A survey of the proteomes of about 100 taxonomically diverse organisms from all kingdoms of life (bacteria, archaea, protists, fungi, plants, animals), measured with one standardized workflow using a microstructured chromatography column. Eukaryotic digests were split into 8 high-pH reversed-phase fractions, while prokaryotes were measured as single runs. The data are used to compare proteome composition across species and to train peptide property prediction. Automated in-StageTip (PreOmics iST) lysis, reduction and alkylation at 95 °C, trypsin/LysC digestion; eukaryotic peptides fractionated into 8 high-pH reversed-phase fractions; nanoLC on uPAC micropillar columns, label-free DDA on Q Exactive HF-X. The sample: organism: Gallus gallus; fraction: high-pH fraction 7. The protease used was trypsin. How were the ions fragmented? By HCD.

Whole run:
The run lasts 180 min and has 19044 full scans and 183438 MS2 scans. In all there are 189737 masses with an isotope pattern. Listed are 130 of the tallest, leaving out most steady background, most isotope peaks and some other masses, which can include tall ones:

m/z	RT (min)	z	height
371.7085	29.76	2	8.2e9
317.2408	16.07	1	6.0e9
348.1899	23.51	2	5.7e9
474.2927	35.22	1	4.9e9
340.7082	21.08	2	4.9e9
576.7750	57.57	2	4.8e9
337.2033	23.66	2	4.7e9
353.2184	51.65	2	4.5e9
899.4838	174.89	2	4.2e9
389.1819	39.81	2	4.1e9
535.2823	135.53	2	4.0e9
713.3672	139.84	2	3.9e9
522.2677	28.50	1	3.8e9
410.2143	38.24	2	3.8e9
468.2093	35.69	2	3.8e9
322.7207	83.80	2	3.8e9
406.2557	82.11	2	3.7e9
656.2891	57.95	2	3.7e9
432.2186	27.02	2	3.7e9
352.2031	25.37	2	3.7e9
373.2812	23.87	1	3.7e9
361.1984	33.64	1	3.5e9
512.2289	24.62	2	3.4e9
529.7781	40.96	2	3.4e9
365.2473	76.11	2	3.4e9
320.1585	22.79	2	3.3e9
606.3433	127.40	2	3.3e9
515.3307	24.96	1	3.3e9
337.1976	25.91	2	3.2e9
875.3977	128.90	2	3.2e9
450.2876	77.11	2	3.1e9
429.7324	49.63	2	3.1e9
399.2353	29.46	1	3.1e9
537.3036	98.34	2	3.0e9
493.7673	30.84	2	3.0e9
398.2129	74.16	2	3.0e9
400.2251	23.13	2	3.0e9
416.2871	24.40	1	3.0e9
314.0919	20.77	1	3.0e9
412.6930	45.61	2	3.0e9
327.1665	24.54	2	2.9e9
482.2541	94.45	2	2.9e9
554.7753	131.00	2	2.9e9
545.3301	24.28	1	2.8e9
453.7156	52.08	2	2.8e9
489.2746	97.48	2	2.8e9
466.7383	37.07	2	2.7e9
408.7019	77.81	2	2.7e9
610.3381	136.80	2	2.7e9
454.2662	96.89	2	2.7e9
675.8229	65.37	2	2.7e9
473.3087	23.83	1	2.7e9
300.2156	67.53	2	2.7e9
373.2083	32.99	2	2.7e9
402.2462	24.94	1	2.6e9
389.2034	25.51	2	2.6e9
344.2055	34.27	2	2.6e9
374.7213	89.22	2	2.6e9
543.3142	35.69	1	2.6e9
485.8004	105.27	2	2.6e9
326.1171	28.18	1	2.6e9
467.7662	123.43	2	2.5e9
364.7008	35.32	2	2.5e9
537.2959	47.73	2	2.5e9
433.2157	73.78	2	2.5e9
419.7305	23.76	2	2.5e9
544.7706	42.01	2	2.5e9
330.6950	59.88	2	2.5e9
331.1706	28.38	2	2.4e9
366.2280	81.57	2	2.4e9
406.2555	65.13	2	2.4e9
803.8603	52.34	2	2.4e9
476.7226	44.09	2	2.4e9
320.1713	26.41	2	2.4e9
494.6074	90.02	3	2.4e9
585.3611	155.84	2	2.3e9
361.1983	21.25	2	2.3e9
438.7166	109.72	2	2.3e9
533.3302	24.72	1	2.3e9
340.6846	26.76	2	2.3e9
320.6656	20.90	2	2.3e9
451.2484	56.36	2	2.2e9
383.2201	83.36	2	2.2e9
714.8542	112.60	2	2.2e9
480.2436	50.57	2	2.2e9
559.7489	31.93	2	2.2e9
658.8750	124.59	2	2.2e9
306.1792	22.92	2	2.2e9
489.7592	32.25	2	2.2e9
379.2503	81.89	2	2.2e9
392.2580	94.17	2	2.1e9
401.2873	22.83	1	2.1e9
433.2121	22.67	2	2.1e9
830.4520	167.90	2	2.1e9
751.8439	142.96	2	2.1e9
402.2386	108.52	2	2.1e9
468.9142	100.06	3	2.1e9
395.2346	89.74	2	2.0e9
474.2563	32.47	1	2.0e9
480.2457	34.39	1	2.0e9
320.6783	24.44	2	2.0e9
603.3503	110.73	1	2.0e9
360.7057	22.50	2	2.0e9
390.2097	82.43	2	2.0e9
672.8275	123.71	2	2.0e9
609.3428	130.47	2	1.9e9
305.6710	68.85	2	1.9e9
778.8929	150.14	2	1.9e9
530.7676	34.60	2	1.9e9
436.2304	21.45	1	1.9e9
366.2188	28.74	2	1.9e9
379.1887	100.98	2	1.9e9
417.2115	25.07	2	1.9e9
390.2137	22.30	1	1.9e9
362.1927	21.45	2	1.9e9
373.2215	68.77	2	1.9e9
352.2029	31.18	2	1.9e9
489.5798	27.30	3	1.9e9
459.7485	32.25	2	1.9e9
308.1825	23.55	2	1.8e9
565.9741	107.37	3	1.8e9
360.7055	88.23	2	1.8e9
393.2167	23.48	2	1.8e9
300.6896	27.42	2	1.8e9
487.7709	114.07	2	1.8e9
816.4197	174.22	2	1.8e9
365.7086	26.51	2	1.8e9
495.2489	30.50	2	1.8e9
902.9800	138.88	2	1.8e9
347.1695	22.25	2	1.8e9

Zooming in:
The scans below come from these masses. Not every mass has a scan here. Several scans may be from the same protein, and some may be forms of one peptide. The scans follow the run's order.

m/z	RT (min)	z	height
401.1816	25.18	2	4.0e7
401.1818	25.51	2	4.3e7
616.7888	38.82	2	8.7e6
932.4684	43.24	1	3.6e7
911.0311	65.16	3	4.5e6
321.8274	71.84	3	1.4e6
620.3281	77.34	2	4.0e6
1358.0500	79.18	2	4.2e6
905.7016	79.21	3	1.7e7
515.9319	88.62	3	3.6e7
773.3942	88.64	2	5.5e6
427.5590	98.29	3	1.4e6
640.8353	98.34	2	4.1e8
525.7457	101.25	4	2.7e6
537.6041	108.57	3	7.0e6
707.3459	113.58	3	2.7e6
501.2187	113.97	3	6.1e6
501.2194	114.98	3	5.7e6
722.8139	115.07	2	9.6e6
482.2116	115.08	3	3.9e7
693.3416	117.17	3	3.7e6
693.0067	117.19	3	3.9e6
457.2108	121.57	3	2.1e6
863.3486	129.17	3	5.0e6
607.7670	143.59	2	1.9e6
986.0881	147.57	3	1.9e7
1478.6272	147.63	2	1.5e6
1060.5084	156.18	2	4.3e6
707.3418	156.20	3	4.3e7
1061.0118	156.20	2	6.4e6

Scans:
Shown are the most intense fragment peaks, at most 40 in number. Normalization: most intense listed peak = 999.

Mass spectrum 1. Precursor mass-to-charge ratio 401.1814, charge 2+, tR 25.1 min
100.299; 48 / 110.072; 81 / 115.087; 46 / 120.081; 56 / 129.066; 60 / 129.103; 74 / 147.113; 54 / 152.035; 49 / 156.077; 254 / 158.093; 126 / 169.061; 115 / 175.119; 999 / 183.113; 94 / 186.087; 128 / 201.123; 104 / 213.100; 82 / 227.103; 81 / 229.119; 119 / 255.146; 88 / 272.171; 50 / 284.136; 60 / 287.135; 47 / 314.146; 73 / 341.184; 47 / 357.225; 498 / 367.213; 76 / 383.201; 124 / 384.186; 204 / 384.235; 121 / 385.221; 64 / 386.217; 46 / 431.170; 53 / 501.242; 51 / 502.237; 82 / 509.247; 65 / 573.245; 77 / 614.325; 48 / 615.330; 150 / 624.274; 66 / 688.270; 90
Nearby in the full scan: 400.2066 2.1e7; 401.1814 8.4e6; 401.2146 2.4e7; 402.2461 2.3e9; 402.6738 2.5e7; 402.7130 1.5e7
Annotated peaks: H immonium = 110.07 | y1 = 156.08 | a2 = 201.12 | y2 = 213.10 | b2 = 229.12 | y3 = 284.14 | y4 = 431.17 | y6-CH4SO = 509.25 | y6 = 573.25 | y7-CH4SO = 624.27 | y7 = 688.27
Candidate peptides:
- LDAAM(ox)AGH, probability 0.99
From: Vitronectin (VTN, Q3ZBS7, Bos taurus)

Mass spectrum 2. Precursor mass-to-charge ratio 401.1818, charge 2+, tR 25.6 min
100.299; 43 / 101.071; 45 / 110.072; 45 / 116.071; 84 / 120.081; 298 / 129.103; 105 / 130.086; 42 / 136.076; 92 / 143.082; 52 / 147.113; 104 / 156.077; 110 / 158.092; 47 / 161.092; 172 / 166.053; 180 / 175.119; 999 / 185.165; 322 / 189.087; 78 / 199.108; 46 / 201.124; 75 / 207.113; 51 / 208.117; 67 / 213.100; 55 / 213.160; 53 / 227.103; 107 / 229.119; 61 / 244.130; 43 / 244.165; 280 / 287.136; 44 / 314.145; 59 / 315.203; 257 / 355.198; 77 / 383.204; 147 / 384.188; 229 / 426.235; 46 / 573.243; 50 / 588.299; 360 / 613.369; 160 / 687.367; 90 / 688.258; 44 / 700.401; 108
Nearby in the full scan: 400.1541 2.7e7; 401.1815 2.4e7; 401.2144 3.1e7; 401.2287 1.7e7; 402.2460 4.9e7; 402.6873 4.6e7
The same precursor as scan 1. Recurring here: scan 1's b2, y1, y2, y6 and y7.
Annotated peaks: H immonium = 110.07 | y1 = 156.08 | a2 = 201.12 | y2 = 213.10 | b2 = 229.12 | y6 = 573.24 | y7 = 688.26
Candidate peptides:
- LDAAM(ox)AGH, probability 0.60
- anything else, probability 0.40
From: Vitronectin (VTN, Q3ZBS7, Bos taurus), if the peptide is right

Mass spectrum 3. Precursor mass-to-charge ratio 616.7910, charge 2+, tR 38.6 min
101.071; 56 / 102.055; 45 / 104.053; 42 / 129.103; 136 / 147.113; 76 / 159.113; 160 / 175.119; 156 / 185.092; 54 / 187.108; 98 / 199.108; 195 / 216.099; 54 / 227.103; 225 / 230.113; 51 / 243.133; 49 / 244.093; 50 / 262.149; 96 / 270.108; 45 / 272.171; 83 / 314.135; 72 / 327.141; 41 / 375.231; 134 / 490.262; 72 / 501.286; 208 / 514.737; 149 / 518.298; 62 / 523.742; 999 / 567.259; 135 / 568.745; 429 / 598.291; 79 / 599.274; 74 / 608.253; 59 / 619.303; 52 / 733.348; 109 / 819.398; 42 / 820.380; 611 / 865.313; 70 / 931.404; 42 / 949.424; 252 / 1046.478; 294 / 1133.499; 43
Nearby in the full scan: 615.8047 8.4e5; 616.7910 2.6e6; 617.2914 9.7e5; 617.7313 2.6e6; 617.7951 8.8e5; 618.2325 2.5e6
Annotated peaks: E immonium = 102.06 | a2 = 159.11 | y1 = 175.12 | internal-SP = 185.09 | b2 = 187.11 | internal-PE-CO = 199.11 | internal-NE-CO = 216.10 | internal-PE = 227.10 | internal-NE = 244.09 | y2 = 262.15 | internal-SPE = 314.14 | y3 = 375.23 | y4 = 490.26 | y9-H2O++ = 514.74 | y9++ = 523.74 | y10++ = 567.26 | y5 = 619.30 | y6 = 733.35 | y7 = 820.38 | y8-H2O = 931.40 | y8 = 949.42 | y9 = 1046.48 | y10 = 1133.50
Candidate peptides:
- VSPESNEDISR, probability 0.99
From: glutaminase (GLS2, A0A8V0YFM3)

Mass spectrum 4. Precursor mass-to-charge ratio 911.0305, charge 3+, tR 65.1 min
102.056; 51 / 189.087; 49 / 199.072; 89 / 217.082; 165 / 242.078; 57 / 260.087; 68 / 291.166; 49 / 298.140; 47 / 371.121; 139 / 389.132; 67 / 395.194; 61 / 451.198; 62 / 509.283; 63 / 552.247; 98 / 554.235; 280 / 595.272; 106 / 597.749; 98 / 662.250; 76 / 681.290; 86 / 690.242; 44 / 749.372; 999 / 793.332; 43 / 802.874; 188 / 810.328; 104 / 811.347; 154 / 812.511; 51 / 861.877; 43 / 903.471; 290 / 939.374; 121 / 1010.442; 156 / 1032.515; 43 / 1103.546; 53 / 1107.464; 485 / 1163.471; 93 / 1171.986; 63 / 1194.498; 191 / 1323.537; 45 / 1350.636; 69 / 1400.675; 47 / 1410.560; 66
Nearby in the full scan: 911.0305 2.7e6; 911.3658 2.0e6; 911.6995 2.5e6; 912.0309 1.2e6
Annotated peaks: E immonium = 102.06 | internal-TS = 189.09 | internal-SE-H2O = 199.07 | internal-SE = 217.08 | b3-H2O = 242.08 | b3 = 260.09 | y3 = 291.17 | internal-PAE = 298.14 | b4-H2O = 371.12 | b4 = 389.13 | y4 = 451.20 | y5 = 552.25 | y10++ = 554.24 | y11++ = 597.75 | a7 = 662.25 | y6 = 681.29 | b7 = 690.24 | y7 = 810.33 | y8 = 939.37 | y10 = 1107.46 | y23++ = 1171.99 | y11 = 1194.50 | y12 = 1323.54 | y13 = 1410.56
Candidate peptides:
- GDSEPGM(ox)GTSDLGTSESPAEEETC(cam)SGK, probability 0.99
From: Vitronectin (VTN, Q3ZBS7, Bos taurus)

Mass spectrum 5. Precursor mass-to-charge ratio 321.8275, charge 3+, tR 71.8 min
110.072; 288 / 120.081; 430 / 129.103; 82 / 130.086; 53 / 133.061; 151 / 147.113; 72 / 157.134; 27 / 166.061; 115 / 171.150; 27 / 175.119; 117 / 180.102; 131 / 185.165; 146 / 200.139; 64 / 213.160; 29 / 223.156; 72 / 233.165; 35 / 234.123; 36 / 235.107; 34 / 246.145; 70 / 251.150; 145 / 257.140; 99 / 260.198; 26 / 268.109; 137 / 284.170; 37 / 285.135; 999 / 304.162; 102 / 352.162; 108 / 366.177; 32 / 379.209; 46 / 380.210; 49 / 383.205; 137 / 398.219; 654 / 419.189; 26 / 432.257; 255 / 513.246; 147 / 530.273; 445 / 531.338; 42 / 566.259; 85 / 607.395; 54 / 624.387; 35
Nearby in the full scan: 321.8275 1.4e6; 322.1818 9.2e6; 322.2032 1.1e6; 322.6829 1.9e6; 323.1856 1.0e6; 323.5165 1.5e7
Annotated peaks: H immonium = 110.07 | F immonium = 120.08 | y1 = 175.12 | a2 = 233.17 | y2 = 304.16 | y5++ = 352.16 | b3-H2O = 380.21 | b3 = 398.22 | y3 = 419.19 | internal-IHFD = 513.25 | y4 = 566.26
Candidate peptides:
- FIHFDER, probability 0.98
From: Synaptotagmin binding cytoplasmic RNA interacting protein (SYNCRIP, A0A3Q2UAF8)

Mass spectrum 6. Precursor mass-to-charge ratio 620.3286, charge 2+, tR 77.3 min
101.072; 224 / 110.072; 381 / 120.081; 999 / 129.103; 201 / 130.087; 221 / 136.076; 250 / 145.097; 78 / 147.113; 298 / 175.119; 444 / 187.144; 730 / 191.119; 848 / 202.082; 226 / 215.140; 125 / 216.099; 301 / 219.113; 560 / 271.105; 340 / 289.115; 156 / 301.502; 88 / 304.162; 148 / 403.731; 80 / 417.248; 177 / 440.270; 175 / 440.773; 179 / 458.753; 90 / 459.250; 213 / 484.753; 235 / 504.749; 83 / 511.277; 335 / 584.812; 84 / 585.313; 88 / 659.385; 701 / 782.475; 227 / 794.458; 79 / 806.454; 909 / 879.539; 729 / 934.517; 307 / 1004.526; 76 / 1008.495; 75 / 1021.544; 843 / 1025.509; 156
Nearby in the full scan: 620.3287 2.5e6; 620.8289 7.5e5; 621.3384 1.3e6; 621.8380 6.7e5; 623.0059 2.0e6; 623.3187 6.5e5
Annotated peaks: Q immonium = 101.07 | F immonium = 120.08 | y1 = 175.12 | a2 = 191.12 | internal-SQ = 216.10 | b2 = 219.11 | y2 = 304.16 | y6++ = 403.73 | y3 = 417.25 | y7-H2O++ = 458.75 | y7-NH3++ = 459.25 | y8++ = 511.28 | y9++ = 584.81 | y9++ iso1 = 585.31 | y5 = 659.39 | y6 = 806.45 | y7 = 934.52 | y8-NH3 = 1004.53 | y8 = 1021.54
Candidate peptides:
- AFSQFGK(cam)LER, probability 0.75
- anything else, probability 0.25
From: Synaptotagmin binding cytoplasmic RNA interacting protein (SYNCRIP, A0A3Q2UAF8), if the peptide is right

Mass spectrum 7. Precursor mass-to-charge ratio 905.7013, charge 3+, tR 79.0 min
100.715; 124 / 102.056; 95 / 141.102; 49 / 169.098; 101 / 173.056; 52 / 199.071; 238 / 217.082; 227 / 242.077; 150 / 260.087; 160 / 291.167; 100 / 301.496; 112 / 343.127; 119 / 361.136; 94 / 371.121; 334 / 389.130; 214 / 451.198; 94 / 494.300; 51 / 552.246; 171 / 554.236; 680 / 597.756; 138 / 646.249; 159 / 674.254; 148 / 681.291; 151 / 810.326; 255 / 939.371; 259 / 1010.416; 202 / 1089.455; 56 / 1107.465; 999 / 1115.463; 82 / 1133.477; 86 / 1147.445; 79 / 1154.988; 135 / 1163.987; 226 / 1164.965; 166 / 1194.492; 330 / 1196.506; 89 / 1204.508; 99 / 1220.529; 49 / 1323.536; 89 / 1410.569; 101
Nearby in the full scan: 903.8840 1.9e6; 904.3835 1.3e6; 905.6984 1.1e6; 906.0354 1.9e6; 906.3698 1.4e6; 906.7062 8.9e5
Compared with scan 4, the neutral mass is about 15.99 Da lighter. Shared peaks include scan 4's y7, y8, y10, y10++, y11, y11++, y12 and y13. Shifted by that mass, divided by the ion's charge: that scan's b7 to 674.25, y23++ to 1163.99.
Annotated peaks: E immonium = 102.06 | internal-PA-CO = 141.10 | internal-PA = 169.10 | b2 = 173.06 | internal-SE-H2O = 199.07 | internal-SE = 217.08 | b3-H2O = 242.08 | b3 = 260.09 | y3 = 291.17 | a4 = 361.14 | b4-H2O = 371.12 | b4 = 389.13 | y4 = 451.20 | y5 = 552.25 | y10++ = 554.24 | y11++ = 597.76 | a7 = 646.25 | b7 = 674.25 | y6 = 681.29 | y7 = 810.33 | y8 = 939.37 | y9 = 1010.42 | y10-H2O = 1089.46 | y10 = 1107.47 | y22++ = 1115.46 | b12 = 1147.45 | y23-H2O++ = 1154.99 | y23++ = 1163.99 | y11 = 1194.49 | y12 = 1323.54 | y13 = 1410.57
Candidate peptides:
- GDSEPGMGTSDLGTSESPAEEETC(cam)SGK, probability 0.99
From: Vitronectin (VTN, Q3ZBS7, Bos taurus)

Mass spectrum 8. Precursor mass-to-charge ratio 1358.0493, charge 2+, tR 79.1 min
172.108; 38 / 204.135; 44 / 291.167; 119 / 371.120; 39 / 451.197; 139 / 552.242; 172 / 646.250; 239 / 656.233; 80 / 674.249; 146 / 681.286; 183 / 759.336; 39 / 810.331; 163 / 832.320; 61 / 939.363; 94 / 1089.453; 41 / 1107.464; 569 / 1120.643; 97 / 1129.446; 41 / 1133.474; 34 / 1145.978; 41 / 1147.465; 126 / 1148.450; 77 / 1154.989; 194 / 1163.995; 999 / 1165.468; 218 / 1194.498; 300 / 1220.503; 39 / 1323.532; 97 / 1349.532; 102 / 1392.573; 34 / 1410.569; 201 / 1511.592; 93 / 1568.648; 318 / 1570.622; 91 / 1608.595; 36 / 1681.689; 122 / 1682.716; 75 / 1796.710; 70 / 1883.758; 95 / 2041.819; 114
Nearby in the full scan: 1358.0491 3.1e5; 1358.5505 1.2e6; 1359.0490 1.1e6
The same neutral mass as scan 7, in a different charge state and at about the same time. Shared peaks include scan 7's y6, y7, y8, y10, y11, y12, y13 and y23++.
Annotated peaks: y2 = 204.14 | y3 = 291.17 | b4-H2O = 371.12 | y4 = 451.20 | y5 = 552.24 | a7 = 646.25 | b7-H2O = 656.23 | b7 = 674.25 | y6 = 681.29 | y7 = 810.33 | b9 = 832.32 | y8 = 939.36 | y10-H2O = 1089.45 | y10 = 1107.46 | b12-H2O = 1129.45 | b12 = 1147.47 | y23-H2O++ = 1154.99 | y23++ = 1164.00 | y11 = 1194.50 | y12 = 1323.53 | precursor-NH3++ = 1349.53 | b15 = 1392.57 | y13 = 1410.57 | y14 = 1511.59 | y15 = 1568.65 | y16 = 1681.69 | y18 = 1883.76 | y20 = 2041.82
Candidate peptides:
- GDSEPGMGTSDLGTSESPAEEETC(cam)SGK, probability 0.99
From: Vitronectin (VTN, Q3ZBS7, Bos taurus)

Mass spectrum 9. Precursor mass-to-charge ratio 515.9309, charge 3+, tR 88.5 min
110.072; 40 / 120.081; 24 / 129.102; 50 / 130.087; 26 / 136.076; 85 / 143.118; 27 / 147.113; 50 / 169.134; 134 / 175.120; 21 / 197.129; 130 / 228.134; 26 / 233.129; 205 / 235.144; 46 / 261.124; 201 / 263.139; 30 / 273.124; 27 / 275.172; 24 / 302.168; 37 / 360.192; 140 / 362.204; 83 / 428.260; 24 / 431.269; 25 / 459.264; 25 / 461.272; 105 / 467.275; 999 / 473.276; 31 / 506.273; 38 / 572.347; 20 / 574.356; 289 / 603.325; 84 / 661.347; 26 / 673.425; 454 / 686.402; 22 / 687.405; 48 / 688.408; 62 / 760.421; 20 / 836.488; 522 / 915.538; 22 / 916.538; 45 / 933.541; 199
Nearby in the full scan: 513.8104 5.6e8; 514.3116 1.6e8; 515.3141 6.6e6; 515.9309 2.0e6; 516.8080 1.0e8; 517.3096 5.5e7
Annotated peaks: H immonium = 110.07 | F immonium = 120.08 | Y immonium = 136.08 | y1 = 175.12 | y5++ = 302.17 | y4 = 506.27 | y5 = 603.33
Candidate peptides:
- AGHIYVSGSAPSFPR, probability 0.30
- anything else, probability 0.70
From: Vitronectin (VTN, Q3ZBS7, Bos taurus), if the peptide is right

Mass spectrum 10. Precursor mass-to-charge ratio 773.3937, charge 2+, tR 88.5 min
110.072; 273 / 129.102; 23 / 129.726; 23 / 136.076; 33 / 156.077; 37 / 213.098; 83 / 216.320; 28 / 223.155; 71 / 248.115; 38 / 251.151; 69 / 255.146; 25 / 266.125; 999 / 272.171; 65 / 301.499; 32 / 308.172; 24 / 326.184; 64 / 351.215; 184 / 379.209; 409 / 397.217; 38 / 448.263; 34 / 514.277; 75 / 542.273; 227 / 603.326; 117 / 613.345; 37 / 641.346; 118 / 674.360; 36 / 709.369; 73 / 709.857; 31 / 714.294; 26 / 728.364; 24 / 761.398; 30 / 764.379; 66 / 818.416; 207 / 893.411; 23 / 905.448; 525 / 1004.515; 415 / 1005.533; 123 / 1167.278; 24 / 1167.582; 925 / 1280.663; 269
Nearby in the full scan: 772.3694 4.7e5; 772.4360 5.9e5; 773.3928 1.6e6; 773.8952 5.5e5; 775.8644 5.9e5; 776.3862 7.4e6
Annotated peaks: H immonium = 110.07 | Y immonium = 136.08 | internal-HI-CO = 223.16 | b3-H2O = 248.12 | internal-HI = 251.15 | y2-NH3 = 255.15 | b3 = 266.13 | y2 = 272.17 | internal-GHI = 308.17 | a4 = 351.22 | b4 = 379.21 | a5 = 514.28 | b5 = 542.27 | y5 = 603.33 | a6 = 613.35 | b6 = 641.35 | y6 = 674.36 | y13++ = 709.37 | y7 = 761.40 | y8 = 818.42 | y9 = 905.45 | y10 = 1004.52 | y11 = 1167.58 | y12 = 1280.66
Candidate peptides:
- AGHIYVSGSAPSFPR, probability 0.99
From: Vitronectin (VTN, Q3ZBS7, Bos taurus)

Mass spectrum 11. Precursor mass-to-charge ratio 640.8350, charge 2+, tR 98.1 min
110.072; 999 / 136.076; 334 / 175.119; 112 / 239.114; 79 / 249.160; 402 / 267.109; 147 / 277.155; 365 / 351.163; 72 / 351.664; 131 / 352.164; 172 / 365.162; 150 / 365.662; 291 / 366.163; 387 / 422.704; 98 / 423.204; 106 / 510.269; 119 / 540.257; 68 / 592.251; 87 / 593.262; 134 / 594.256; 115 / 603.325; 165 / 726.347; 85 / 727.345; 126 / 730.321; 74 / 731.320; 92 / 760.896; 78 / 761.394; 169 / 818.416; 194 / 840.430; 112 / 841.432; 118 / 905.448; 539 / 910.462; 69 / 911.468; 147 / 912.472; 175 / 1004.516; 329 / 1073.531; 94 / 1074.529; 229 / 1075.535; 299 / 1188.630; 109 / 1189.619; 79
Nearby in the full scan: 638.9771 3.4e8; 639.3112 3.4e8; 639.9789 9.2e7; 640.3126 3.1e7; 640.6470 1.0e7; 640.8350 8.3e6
Against scan 10, the neutral mass is about 265.12 Da lighter. The peaks in common include that scan's y5, y7, y8, y9 and y10. Shifted by that mass: scan 10's b5 to 277.16 (b2 here).
Annotated peaks: Y immonium = 136.08 | y1 = 175.12 | a2 = 249.16 | b2 = 277.16 | y5 = 603.33 | y7 = 761.39 | y8 = 818.42 | y9 = 905.45 | y10 = 1004.52
Candidate peptides:
- IYVSGSAPSFPR, probability 0.99
From: Vitronectin (VTN, Q3ZBS7, Bos taurus)

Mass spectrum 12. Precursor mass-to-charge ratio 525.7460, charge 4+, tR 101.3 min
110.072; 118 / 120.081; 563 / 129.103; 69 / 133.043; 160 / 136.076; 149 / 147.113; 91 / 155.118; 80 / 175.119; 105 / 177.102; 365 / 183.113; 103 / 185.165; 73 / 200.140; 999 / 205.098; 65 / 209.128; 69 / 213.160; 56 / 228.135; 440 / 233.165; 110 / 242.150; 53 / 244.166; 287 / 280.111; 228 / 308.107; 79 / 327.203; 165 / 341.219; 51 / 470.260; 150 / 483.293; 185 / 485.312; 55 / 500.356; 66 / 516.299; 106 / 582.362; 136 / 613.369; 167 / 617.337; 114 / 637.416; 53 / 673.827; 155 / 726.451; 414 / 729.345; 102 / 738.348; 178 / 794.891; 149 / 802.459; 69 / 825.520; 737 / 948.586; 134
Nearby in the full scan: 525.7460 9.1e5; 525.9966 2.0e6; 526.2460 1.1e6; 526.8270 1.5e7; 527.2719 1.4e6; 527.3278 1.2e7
Annotated peaks: H immonium = 110.07 | F immonium = 120.08 | C(cam) immonium = 133.04 | Y immonium = 136.08 | y1 = 175.12 | a2 = 177.10 | b2 = 205.10 | y8++ = 470.26 | y6 = 617.34 | y11++ = 673.83 | y12-H2O++ = 729.35 | y12++ = 738.35 | y13++ = 794.89 | y7 = 802.46
Candidate peptides:
- GFC(cam)FLEYEDHK(cam)TAAQAR, probability 0.85
- GFC(cam)FLEYEDH(cam)KTAAQAR, probability 0.05
From: Synaptotagmin binding cytoplasmic RNA interacting protein (SYNCRIP, A0A3Q2UAF8)

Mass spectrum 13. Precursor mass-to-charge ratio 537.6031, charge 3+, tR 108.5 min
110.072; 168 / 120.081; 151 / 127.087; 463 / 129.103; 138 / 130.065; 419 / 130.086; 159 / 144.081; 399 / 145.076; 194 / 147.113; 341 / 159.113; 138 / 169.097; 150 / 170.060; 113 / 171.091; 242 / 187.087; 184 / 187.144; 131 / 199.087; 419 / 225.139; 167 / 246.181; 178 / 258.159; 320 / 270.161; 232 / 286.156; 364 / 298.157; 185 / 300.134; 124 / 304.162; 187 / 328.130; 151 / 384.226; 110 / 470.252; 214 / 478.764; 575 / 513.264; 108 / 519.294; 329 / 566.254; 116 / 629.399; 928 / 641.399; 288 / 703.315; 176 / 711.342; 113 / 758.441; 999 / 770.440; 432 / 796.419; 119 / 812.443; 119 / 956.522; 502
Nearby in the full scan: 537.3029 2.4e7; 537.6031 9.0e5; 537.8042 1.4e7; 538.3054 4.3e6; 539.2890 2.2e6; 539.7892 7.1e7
Annotated peaks: H immonium = 110.07 | F immonium = 120.08 | y2-H2O = 286.16 | y2 = 304.16 | y4 = 566.25 | y5 = 703.32
Candidate peptides:
- LK(cam)DYAFIHFDER, probability 0.35
- anything else, probability 0.65
From: Synaptotagmin binding cytoplasmic RNA interacting protein (SYNCRIP, A0A3Q2UAF8), if the peptide is right

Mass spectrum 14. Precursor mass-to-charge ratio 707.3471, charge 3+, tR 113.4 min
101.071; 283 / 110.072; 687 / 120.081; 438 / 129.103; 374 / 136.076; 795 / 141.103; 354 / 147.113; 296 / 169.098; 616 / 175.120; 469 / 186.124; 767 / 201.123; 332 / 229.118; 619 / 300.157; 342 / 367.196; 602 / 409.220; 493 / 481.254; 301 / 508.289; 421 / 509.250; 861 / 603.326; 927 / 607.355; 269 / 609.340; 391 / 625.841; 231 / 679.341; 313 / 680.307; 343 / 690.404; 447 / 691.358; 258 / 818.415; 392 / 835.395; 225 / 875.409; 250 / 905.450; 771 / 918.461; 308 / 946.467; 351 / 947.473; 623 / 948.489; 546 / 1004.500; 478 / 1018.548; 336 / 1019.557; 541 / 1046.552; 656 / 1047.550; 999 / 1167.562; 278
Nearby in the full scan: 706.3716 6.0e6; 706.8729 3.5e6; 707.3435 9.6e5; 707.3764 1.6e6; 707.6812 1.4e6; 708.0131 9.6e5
Annotated peaks: H immonium = 110.07 | F immonium = 120.08 | Y immonium = 136.08 | y1 = 175.12 | a2 = 201.12 | b2 = 229.12 | b3 = 300.16 | y5 = 603.33 | y8 = 818.42 | y16++ = 875.41 | y9 = 905.45 | y18++ = 946.47 | y10 = 1004.50 | y11 = 1167.56
Candidate peptides:
- LDAAM(ox)AGH(cam)IYVSGSAPSFPR, probability 0.35
- anything else, probability 0.65
From: Vitronectin (VTN, Q3ZBS7, Bos taurus), if the peptide is right

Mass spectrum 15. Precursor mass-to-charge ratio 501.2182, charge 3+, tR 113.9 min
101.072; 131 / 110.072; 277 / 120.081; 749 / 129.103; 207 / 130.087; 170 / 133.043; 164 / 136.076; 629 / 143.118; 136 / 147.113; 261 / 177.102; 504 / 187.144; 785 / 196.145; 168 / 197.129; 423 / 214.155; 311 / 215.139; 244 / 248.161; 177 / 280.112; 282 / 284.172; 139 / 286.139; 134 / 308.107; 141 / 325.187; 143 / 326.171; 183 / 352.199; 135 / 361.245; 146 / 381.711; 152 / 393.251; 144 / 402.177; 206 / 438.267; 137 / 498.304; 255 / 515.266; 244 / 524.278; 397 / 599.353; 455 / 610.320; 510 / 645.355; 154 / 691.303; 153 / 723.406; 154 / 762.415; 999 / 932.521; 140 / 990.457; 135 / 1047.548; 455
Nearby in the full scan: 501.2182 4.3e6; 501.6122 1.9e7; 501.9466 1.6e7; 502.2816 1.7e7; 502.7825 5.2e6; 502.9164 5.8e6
Annotated peaks: H immonium = 110.07 | F immonium = 120.08 | y1-H2O = 129.10 | y1-NH3 = 130.09 | C(cam) immonium = 133.04 | Y immonium = 136.08 | y1 = 147.11 | a2 = 177.10 | y2 = 284.17 | y5 = 691.30 | y7 = 990.46
Candidate peptides:
- GFC(cam)FLE(cam)YEDHK, probability 0.35
- anything else, probability 0.65
From: Synaptotagmin binding cytoplasmic RNA interacting protein (SYNCRIP, A0A3Q2UAF8) (or a close relative), if the peptide is right

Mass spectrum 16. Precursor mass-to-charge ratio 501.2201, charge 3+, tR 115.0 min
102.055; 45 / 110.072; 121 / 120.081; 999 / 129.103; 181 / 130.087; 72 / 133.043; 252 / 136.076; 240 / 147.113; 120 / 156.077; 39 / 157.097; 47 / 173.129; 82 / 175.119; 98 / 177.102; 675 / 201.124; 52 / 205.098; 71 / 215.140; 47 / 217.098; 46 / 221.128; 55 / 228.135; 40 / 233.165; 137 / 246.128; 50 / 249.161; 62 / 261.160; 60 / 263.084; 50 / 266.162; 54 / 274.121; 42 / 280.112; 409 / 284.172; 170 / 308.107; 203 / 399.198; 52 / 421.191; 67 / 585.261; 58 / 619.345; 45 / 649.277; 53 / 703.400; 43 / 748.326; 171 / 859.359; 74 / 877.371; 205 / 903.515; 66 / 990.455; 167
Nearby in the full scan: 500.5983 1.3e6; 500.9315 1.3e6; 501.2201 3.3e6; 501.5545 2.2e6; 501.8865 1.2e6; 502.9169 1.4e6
Annotated peaks: E immonium = 102.06 | H immonium = 110.07 | F immonium = 120.08 | y1-H2O = 129.10 | y1-NH3 = 130.09 | C(cam) immonium = 133.04 | Y immonium = 136.08 | y1 = 147.11 | a2 = 177.10 | b2 = 205.10 | internal-FL-CO = 233.17 | internal-FL = 261.16 | y2-H2O = 266.16 | internal-FC(cam)-CO = 280.11 | y2 = 284.17 | internal-FC(cam) = 308.11 | y3 = 399.20 | internal-C(cam)FL = 421.19 | y4 = 585.26 | y9++ = 649.28 | y5 = 748.33 | y6-H2O = 859.36 | y6 = 877.37 | y7 = 990.46
Candidate peptides:
- GFC(cam)FLEYE(cam)DHK, probability 0.90
From: Synaptotagmin binding cytoplasmic RNA interacting protein (SYNCRIP, A0A3Q2UAF8) (or a close relative)

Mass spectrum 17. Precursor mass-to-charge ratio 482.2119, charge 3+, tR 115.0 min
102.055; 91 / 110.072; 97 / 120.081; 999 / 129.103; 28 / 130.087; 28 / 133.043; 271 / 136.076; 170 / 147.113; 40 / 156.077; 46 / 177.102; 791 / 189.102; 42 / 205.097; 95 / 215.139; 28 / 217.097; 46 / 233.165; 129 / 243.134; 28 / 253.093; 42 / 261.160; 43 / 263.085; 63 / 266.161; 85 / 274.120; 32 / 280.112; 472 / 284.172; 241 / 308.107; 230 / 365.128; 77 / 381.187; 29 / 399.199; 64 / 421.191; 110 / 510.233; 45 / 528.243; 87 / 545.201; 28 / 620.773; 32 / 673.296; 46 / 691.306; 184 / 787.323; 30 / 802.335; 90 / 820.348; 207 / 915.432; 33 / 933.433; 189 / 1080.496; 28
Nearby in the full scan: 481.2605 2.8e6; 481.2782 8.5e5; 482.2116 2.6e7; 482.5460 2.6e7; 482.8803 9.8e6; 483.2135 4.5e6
Against scan 16, this peptide measures about 57.02 Da lighter. The peaks in common include that scan's b2, y1, y2 and y3. Shifted by that mass, divided by the ion's charge: scan 16's y4 to 528.24, y5 to 691.31, y6 to 820.35, y7 to 933.43, y9++ to 620.77.
Annotated peaks: E immonium = 102.06 | H immonium = 110.07 | F immonium = 120.08 | y1-H2O = 129.10 | y1-NH3 = 130.09 | C(cam) immonium = 133.04 | Y immonium = 136.08 | y1 = 147.11 | a2 = 177.10 | b2 = 205.10 | internal-LE-CO = 215.14 | internal-FL-CO = 233.17 | internal-LE = 243.13 | internal-DH = 253.09 | internal-FL = 261.16 | y2-H2O = 266.16 | internal-FC(cam)-CO = 280.11 | y2 = 284.17 | internal-FC(cam) = 308.11 | b3 = 365.13 | y3-H2O = 381.19 | y3 = 399.20 | internal-C(cam)FL = 421.19 | y4-H2O = 510.23 | y4 = 528.24 | internal-YEDH = 545.20 | y9++ = 620.77 | y5-H2O = 673.30 | y5 = 691.31 | y6-H2O = 802.34 | y6 = 820.35 | y7 = 933.43 | y8 = 1080.50
Candidate peptides:
- GFC(cam)FLEYEDHK, probability 0.99
From: Synaptotagmin binding cytoplasmic RNA interacting protein (SYNCRIP, A0A3Q2UAF8) (or a close relative)

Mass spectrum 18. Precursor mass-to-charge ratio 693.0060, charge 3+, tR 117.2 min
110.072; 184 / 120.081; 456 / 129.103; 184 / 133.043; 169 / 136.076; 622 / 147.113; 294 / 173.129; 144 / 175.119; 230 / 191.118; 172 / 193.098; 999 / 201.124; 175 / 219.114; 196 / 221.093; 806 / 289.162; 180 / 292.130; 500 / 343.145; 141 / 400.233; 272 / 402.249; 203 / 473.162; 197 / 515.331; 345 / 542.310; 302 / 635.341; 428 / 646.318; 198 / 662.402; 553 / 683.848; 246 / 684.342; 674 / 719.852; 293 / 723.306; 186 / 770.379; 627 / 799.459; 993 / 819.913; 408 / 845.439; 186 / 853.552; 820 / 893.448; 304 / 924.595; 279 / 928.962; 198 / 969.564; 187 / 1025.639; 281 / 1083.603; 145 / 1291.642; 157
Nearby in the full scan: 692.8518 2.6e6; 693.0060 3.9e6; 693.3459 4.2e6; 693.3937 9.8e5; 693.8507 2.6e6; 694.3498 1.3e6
Annotated peaks: F immonium = 120.08 | y1-H2O = 129.10 | C(cam) immonium = 133.04 | Y immonium = 136.08 | y1 = 147.11 | internal-VT-CO = 173.13 | internal-AF-CO = 191.12 | a2 = 193.10 | internal-VT = 201.12 | internal-AF = 219.11 | b2 = 221.09 | b3 = 292.13 | y11++ = 646.32 | y12++ = 719.85 | y13++ = 770.38 | y14++ = 819.91 | y8 = 845.44 | y15++ = 893.45 | y16++ = 928.96 | y11 = 1291.64
Candidate peptides:
- GYAFVTFC(cam)TK(cam)EAAQEAVK, probability 0.40
- anything else, probability 0.60
From: Synaptotagmin binding cytoplasmic RNA interacting protein (SYNCRIP, A0A3Q2UAF8), if the peptide is right

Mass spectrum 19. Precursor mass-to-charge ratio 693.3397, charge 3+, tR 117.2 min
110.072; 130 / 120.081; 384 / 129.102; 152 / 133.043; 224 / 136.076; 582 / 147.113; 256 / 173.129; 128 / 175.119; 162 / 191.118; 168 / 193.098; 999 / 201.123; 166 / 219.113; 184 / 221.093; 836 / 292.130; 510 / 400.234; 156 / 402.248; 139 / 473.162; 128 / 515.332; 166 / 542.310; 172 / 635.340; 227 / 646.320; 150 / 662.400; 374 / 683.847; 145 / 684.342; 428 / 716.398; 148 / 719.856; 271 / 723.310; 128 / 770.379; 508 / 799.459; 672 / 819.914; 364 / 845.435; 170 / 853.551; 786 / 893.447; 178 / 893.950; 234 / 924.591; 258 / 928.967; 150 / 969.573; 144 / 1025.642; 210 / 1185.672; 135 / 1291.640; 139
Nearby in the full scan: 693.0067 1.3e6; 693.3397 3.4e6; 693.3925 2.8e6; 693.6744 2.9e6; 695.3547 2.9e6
Annotated peaks: F immonium = 120.08 | y1-H2O = 129.10 | C(cam) immonium = 133.04 | Y immonium = 136.08 | y1 = 147.11 | a2 = 193.10 | b2 = 221.09 | b3 = 292.13 | y7 = 716.40 | y8 = 845.44 | y15++ = 893.95
Candidate peptides:
- GYAFVTFC(cam)TK(cm)EAAQEAVK, probability 0.35
- anything else, probability 0.65
From: Synaptotagmin binding cytoplasmic RNA interacting protein (SYNCRIP, A0A3Q2UAF8), if the peptide is right

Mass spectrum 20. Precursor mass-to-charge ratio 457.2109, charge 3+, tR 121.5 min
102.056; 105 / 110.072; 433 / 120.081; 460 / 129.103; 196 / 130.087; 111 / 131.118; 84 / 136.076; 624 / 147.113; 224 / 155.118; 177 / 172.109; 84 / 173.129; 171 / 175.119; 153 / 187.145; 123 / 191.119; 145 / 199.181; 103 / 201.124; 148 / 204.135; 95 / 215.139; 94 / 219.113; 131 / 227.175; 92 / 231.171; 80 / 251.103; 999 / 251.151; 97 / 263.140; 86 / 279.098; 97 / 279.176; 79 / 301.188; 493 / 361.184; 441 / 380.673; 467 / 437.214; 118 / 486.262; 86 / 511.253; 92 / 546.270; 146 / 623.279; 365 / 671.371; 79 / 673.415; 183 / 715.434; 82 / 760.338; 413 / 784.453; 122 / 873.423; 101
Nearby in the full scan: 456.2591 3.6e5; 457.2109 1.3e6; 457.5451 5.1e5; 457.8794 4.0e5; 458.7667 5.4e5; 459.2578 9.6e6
Annotated peaks: H immonium = 110.07 | F immonium = 120.08 | Y immonium = 136.08 | y1 = 175.12 | internal-AF-CO = 191.12 | internal-AF = 219.11 | a2 = 251.10 | internal-IH = 251.15 | b2 = 279.10 | y2 = 361.18 | y5++ = 380.67 | y6++ = 437.21 | y8++ = 546.27 | y4 = 623.28 | y5 = 760.34 | y6 = 873.42
Candidate peptides:
- DYAFIHFDE(cam)R, probability 0.90
From: Synaptotagmin binding cytoplasmic RNA interacting protein (SYNCRIP, A0A3Q2UAF8)

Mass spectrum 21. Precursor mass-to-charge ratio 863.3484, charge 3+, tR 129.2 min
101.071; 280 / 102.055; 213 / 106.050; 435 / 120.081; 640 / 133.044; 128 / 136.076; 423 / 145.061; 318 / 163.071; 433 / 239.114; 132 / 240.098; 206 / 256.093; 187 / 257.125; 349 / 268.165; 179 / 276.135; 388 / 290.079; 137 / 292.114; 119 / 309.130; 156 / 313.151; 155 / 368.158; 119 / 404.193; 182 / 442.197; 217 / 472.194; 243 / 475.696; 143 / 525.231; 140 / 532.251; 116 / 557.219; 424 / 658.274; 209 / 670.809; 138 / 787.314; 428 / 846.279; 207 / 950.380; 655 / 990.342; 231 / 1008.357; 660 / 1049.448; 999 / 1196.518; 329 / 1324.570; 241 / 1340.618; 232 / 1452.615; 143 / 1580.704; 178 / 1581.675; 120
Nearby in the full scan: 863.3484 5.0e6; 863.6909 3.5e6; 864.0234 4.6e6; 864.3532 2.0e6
Annotated peaks: Q immonium = 101.07 | E immonium = 102.06 | y1 = 106.05 | F immonium = 120.08 | C(cam) immonium = 133.04 | Y immonium = 136.08 | y2-H2O = 145.06 | y2 = 163.07 | internal-QQ = 257.13 | internal-FQ = 276.14 | internal-C(cam)E = 290.08 | y3 = 292.11 | b3 = 309.13 | internal-QPS = 313.15 | internal-FQQ = 404.19 | b4 = 472.19 | b7++ = 475.70 | b8++ = 525.23 | internal-FQQQ = 532.25 | internal-PSQED = 557.22 | b5 = 658.27 | b6 = 787.31 | b7 = 950.38 | y9-H2O = 990.34 | y9 = 1008.36 | b8 = 1049.45 | b9 = 1196.52 | b10 = 1324.57 | b12 = 1580.70
Candidate peptides:
- GNHYWEYVFQQQPSQEDC(cam)EGS, probability 0.99
From: Vitronectin (VTN, Q3ZBS7, Bos taurus)

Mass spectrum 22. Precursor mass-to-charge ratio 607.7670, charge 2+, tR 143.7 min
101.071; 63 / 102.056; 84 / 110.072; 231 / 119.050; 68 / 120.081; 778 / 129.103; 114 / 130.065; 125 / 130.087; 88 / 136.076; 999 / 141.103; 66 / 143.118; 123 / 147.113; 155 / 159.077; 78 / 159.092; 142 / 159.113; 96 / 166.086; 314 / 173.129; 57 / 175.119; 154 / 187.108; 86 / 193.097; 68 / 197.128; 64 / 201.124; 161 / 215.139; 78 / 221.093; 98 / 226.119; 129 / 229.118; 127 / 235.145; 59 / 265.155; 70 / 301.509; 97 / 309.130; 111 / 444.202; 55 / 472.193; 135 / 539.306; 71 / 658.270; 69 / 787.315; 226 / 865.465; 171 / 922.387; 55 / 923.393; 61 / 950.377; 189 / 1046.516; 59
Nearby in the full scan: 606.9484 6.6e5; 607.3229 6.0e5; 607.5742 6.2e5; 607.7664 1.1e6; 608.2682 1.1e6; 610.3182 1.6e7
Compared with scan 21, the neutral mass is about 1373.50 Da lighter. The peaks in common include scan 21's b3, b4, b5, b6 and b7.
Annotated peaks: E immonium = 102.06 | H immonium = 110.07 | F immonium = 120.08 | Y immonium = 136.08 | W immonium = 159.09 | y1 = 166.09 | y2 = 265.16 | b3 = 309.13 | a4 = 444.20 | b4 = 472.19 | b5 = 658.27 | b6 = 787.32 | a7 = 922.39 | a7 iso1 = 923.39 | b7 = 950.38
Candidate peptides:
- GNHYWEYVF, probability 0.99
From: Vitronectin (VTN, Q3ZBS7, Bos taurus)

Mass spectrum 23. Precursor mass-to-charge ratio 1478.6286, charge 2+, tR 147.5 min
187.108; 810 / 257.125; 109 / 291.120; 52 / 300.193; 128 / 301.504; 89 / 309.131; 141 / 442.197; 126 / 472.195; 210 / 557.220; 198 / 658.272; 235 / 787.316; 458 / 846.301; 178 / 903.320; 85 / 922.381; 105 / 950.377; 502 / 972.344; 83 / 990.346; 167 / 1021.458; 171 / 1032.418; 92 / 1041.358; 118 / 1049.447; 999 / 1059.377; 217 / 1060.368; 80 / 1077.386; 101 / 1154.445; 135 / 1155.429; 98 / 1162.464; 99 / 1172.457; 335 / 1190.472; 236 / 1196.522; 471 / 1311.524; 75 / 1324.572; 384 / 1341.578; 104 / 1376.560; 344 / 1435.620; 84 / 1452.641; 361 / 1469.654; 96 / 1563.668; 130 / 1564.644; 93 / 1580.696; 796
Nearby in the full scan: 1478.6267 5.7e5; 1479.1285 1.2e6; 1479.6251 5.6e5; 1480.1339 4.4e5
Relative to scan 21, the neutral mass is about 368.22 Da heavier. Shared peaks include that scan's b4, b5, b6, b7, b8, b9, b10 and b12. Shifted by that mass: scan 21's y9 to 1376.56 (y13 here).
Annotated peaks: y2 = 187.11 | internal-QQ = 257.13 | b3-H2O = 291.12 | y3 = 300.19 | b3 = 309.13 | internal-PSQE = 442.20 | b4 = 472.20 | internal-PSQED = 557.22 | b5 = 658.27 | b6 = 787.32 | a7 = 922.38 | b7 = 950.38 | a8 = 1021.46 | b8-NH3 = 1032.42 | b8 = 1049.45 | b9 = 1196.52 | b10 = 1324.57 | y13 = 1376.56 | b11-NH3 = 1435.62 | b11 = 1452.64 | b12-NH3 = 1563.67 | b12 = 1580.70
Candidate peptides:
- GNHYWEYVFQQQPSQEDC(cam)EGSSLPA, probability 0.99
From: Vitronectin (VTN, Q3ZBS7, Bos taurus)

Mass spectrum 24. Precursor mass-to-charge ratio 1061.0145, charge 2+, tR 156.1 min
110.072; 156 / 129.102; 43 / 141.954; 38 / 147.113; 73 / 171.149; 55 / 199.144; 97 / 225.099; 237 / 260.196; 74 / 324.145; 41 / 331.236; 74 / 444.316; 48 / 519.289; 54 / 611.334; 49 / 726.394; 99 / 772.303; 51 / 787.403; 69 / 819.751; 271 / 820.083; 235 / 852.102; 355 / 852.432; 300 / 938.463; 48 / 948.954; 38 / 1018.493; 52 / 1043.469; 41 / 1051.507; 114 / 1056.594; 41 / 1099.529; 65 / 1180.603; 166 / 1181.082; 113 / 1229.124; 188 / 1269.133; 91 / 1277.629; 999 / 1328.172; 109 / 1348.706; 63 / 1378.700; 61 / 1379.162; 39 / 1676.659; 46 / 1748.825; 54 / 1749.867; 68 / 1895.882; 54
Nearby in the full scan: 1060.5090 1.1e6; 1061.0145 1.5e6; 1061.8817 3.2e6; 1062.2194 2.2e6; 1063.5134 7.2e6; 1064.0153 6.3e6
Annotated peaks: H immonium = 110.07 | y1-H2O = 129.10 | y1 = 147.11 | b2 = 225.10 | y2 = 260.20 | y3 = 331.24 | y4 = 444.32 | b7 = 772.30 | precursor-H2O++ = 1051.51 | y9 = 1056.59 | y11 = 1348.71 | y15 = 1748.83
Candidate peptides:
- HSFGPMDYENLQQELALK as its M+1 isotope, probability 0.90
From: glutaminase (GLS2, A0A8V0YFM3)

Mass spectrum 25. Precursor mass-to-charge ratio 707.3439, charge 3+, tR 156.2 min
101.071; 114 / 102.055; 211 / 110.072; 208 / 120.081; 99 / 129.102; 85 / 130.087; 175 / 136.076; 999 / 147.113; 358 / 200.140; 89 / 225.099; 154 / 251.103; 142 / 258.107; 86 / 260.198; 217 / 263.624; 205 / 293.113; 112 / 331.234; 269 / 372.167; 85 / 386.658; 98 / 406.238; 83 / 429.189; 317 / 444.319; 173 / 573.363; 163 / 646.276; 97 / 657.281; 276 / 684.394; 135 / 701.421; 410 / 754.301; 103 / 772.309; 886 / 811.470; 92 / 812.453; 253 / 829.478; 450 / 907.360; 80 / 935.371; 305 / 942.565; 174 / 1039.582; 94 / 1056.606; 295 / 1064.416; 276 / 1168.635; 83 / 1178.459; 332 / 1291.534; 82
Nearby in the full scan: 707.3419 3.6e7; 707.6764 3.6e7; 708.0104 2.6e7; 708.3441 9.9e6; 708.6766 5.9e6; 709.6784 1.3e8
Annotated peaks: Q immonium = 101.07 | E immonium = 102.06 | H immonium = 110.07 | F immonium = 120.08 | y1-H2O = 129.10 | y1-NH3 = 130.09 | Y immonium = 136.08 | y1 = 147.11 | b2 = 225.10 | internal-QE = 258.11 | y2 = 260.20 | b5++ = 263.62 | internal-YE = 293.11 | y3 = 331.23 | b3 = 372.17 | b7++ = 386.66 | y7-H2O++ = 406.24 | b4 = 429.19 | y4 = 444.32 | y5 = 573.36 | b11++ = 646.28 | b6 = 657.28 | y6-NH3 = 684.39 | y6 = 701.42 | b7-H2O = 754.30 | b7 = 772.31 | y7-H2O = 811.47 | y7-NH3 = 812.45 | y7 = 829.48 | b8 = 935.37 | y8 = 942.57 | y9-NH3 = 1039.58 | y9 = 1056.61 | b9 = 1064.42 | b10 = 1178.46 | b11 = 1291.53
Candidate peptides:
- HSFGPMDYENLQQELALK, probability 0.99
From: glutaminase (GLS2, A0A8V0YFM3)

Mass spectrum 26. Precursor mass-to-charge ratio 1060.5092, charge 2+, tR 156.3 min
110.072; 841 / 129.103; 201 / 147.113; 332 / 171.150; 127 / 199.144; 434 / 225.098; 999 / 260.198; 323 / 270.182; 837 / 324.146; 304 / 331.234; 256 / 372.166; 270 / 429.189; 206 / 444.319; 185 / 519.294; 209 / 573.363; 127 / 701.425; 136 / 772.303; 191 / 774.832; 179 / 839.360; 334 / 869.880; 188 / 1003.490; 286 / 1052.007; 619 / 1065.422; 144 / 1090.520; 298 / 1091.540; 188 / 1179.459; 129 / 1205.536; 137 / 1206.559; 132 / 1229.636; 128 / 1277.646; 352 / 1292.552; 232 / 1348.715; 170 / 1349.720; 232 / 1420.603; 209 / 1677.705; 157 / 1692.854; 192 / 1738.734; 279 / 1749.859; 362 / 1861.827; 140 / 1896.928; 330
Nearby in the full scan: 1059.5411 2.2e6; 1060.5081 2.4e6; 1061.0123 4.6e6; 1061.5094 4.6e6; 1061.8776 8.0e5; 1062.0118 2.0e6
The same neutral mass as scan 25, at another charge and at about the same time. Shared peaks include that scan's b4, b7, y1, y2, y3, y4, y5 and y6.
Annotated peaks: H immonium = 110.07 | y1-H2O = 129.10 | y1 = 147.11 | b2 = 225.10 | y2 = 260.20 | y3 = 331.23 | b3 = 372.17 | b4 = 429.19 | y4 = 444.32 | y5 = 573.36 | y6 = 701.43 | b7 = 772.30 | precursor-NH3++ = 1052.01 | y11 = 1348.72 | y11 iso1 = 1349.72
Candidate peptides:
- HSFGPMDYENLQQELALK, probability 0.99
From: glutaminase (GLS2, A0A8V0YFM3)

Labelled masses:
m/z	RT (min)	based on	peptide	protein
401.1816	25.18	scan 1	LDAAM(ox)AGH	VTN
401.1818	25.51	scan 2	LDAAM(ox)AGH (uncertain)	VTN, if the peptide is right
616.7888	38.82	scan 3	VSPESNEDISR	GLS2
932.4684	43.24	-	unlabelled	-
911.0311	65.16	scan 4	GDSEPGM(ox)GTSDLGTSESPAEEETC(cam)SGK	VTN
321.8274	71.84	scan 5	FIHFDER	SYNCRIP
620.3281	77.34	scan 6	AFSQFGK(cam)LER (uncertain)	SYNCRIP, if the peptide is right
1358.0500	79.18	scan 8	GDSEPGMGTSDLGTSESPAEEETC(cam)SGK	VTN
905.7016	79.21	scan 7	GDSEPGMGTSDLGTSESPAEEETC(cam)SGK	VTN
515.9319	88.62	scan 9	AGHIYVSGSAPSFPR (only a guess)	VTN, if the peptide is right
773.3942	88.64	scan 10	AGHIYVSGSAPSFPR	VTN
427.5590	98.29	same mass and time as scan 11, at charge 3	IYVSGSAPSFPR	VTN
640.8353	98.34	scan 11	IYVSGSAPSFPR	VTN
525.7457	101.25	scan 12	GFC(cam)FLEYEDHK(cam)TAAQAR (site uncertain)	SYNCRIP
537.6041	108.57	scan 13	LK(cam)DYAFIHFDER (only a guess)	SYNCRIP, if the peptide is right
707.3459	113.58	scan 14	LDAAM(ox)AGH(cam)IYVSGSAPSFPR (only a guess)	VTN, if the peptide is right
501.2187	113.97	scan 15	GFC(cam)FLE(cam)YEDHK (only a guess)	SYNCRIP (or a close relative), if the peptide is right
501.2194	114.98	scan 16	GFC(cam)FLEYE(cam)DHK	SYNCRIP (or a close relative)
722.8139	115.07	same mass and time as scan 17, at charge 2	GFC(cam)FLEYEDHK	SYNCRIP (or a close relative)
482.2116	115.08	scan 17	GFC(cam)FLEYEDHK	SYNCRIP (or a close relative)
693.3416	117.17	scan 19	GYAFVTFC(cam)TK(cm)EAAQEAVK (only a guess)	SYNCRIP, if the peptide is right
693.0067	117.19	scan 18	GYAFVTFC(cam)TK(cam)EAAQEAVK (only a guess)	SYNCRIP, if the peptide is right
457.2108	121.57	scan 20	DYAFIHFDE(cam)R	SYNCRIP
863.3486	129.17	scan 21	GNHYWEYVFQQQPSQEDC(cam)EGS	VTN
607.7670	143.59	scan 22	GNHYWEYVF	VTN
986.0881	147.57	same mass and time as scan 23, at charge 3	GNHYWEYVFQQQPSQEDC(cam)EGSSLPA	VTN
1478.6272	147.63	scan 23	GNHYWEYVFQQQPSQEDC(cam)EGSSLPA	VTN
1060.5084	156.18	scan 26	HSFGPMDYENLQQELALK	GLS2
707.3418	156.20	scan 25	HSFGPMDYENLQQELALK	GLS2
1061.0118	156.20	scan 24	HSFGPMDYENLQQELALK as its M+1 isotope	GLS2

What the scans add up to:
- Scans 1, 4, 7, 8, 10, 11, 21, 22 and 23: 7 peptides of Vitronectin (VTN, Q3ZBS7, Bos taurus). These scans cover residues 129-155, 272-296 and 342-361 of its 476 residues. Scans 2, 9 and 14 may belong here too.
- Scans 3, 24, 25 and 26: 2 peptides of glutaminase (GLS2, A0A8V0YFM3). These scans cover residues 373-390 and 397-407 of its 420 residues.
- Scans 5, 12, 16, 17 and 20: 4 peptides of Synaptotagmin binding cytoplasmic RNA interacting protein (SYNCRIP, A0A3Q2UAF8). These scans cover residues 287-303 and 372-381 of its 623 residues. 1 of the peptides could also come from a close relative. Scans 6, 13, 15, 18 and 19 may belong here too.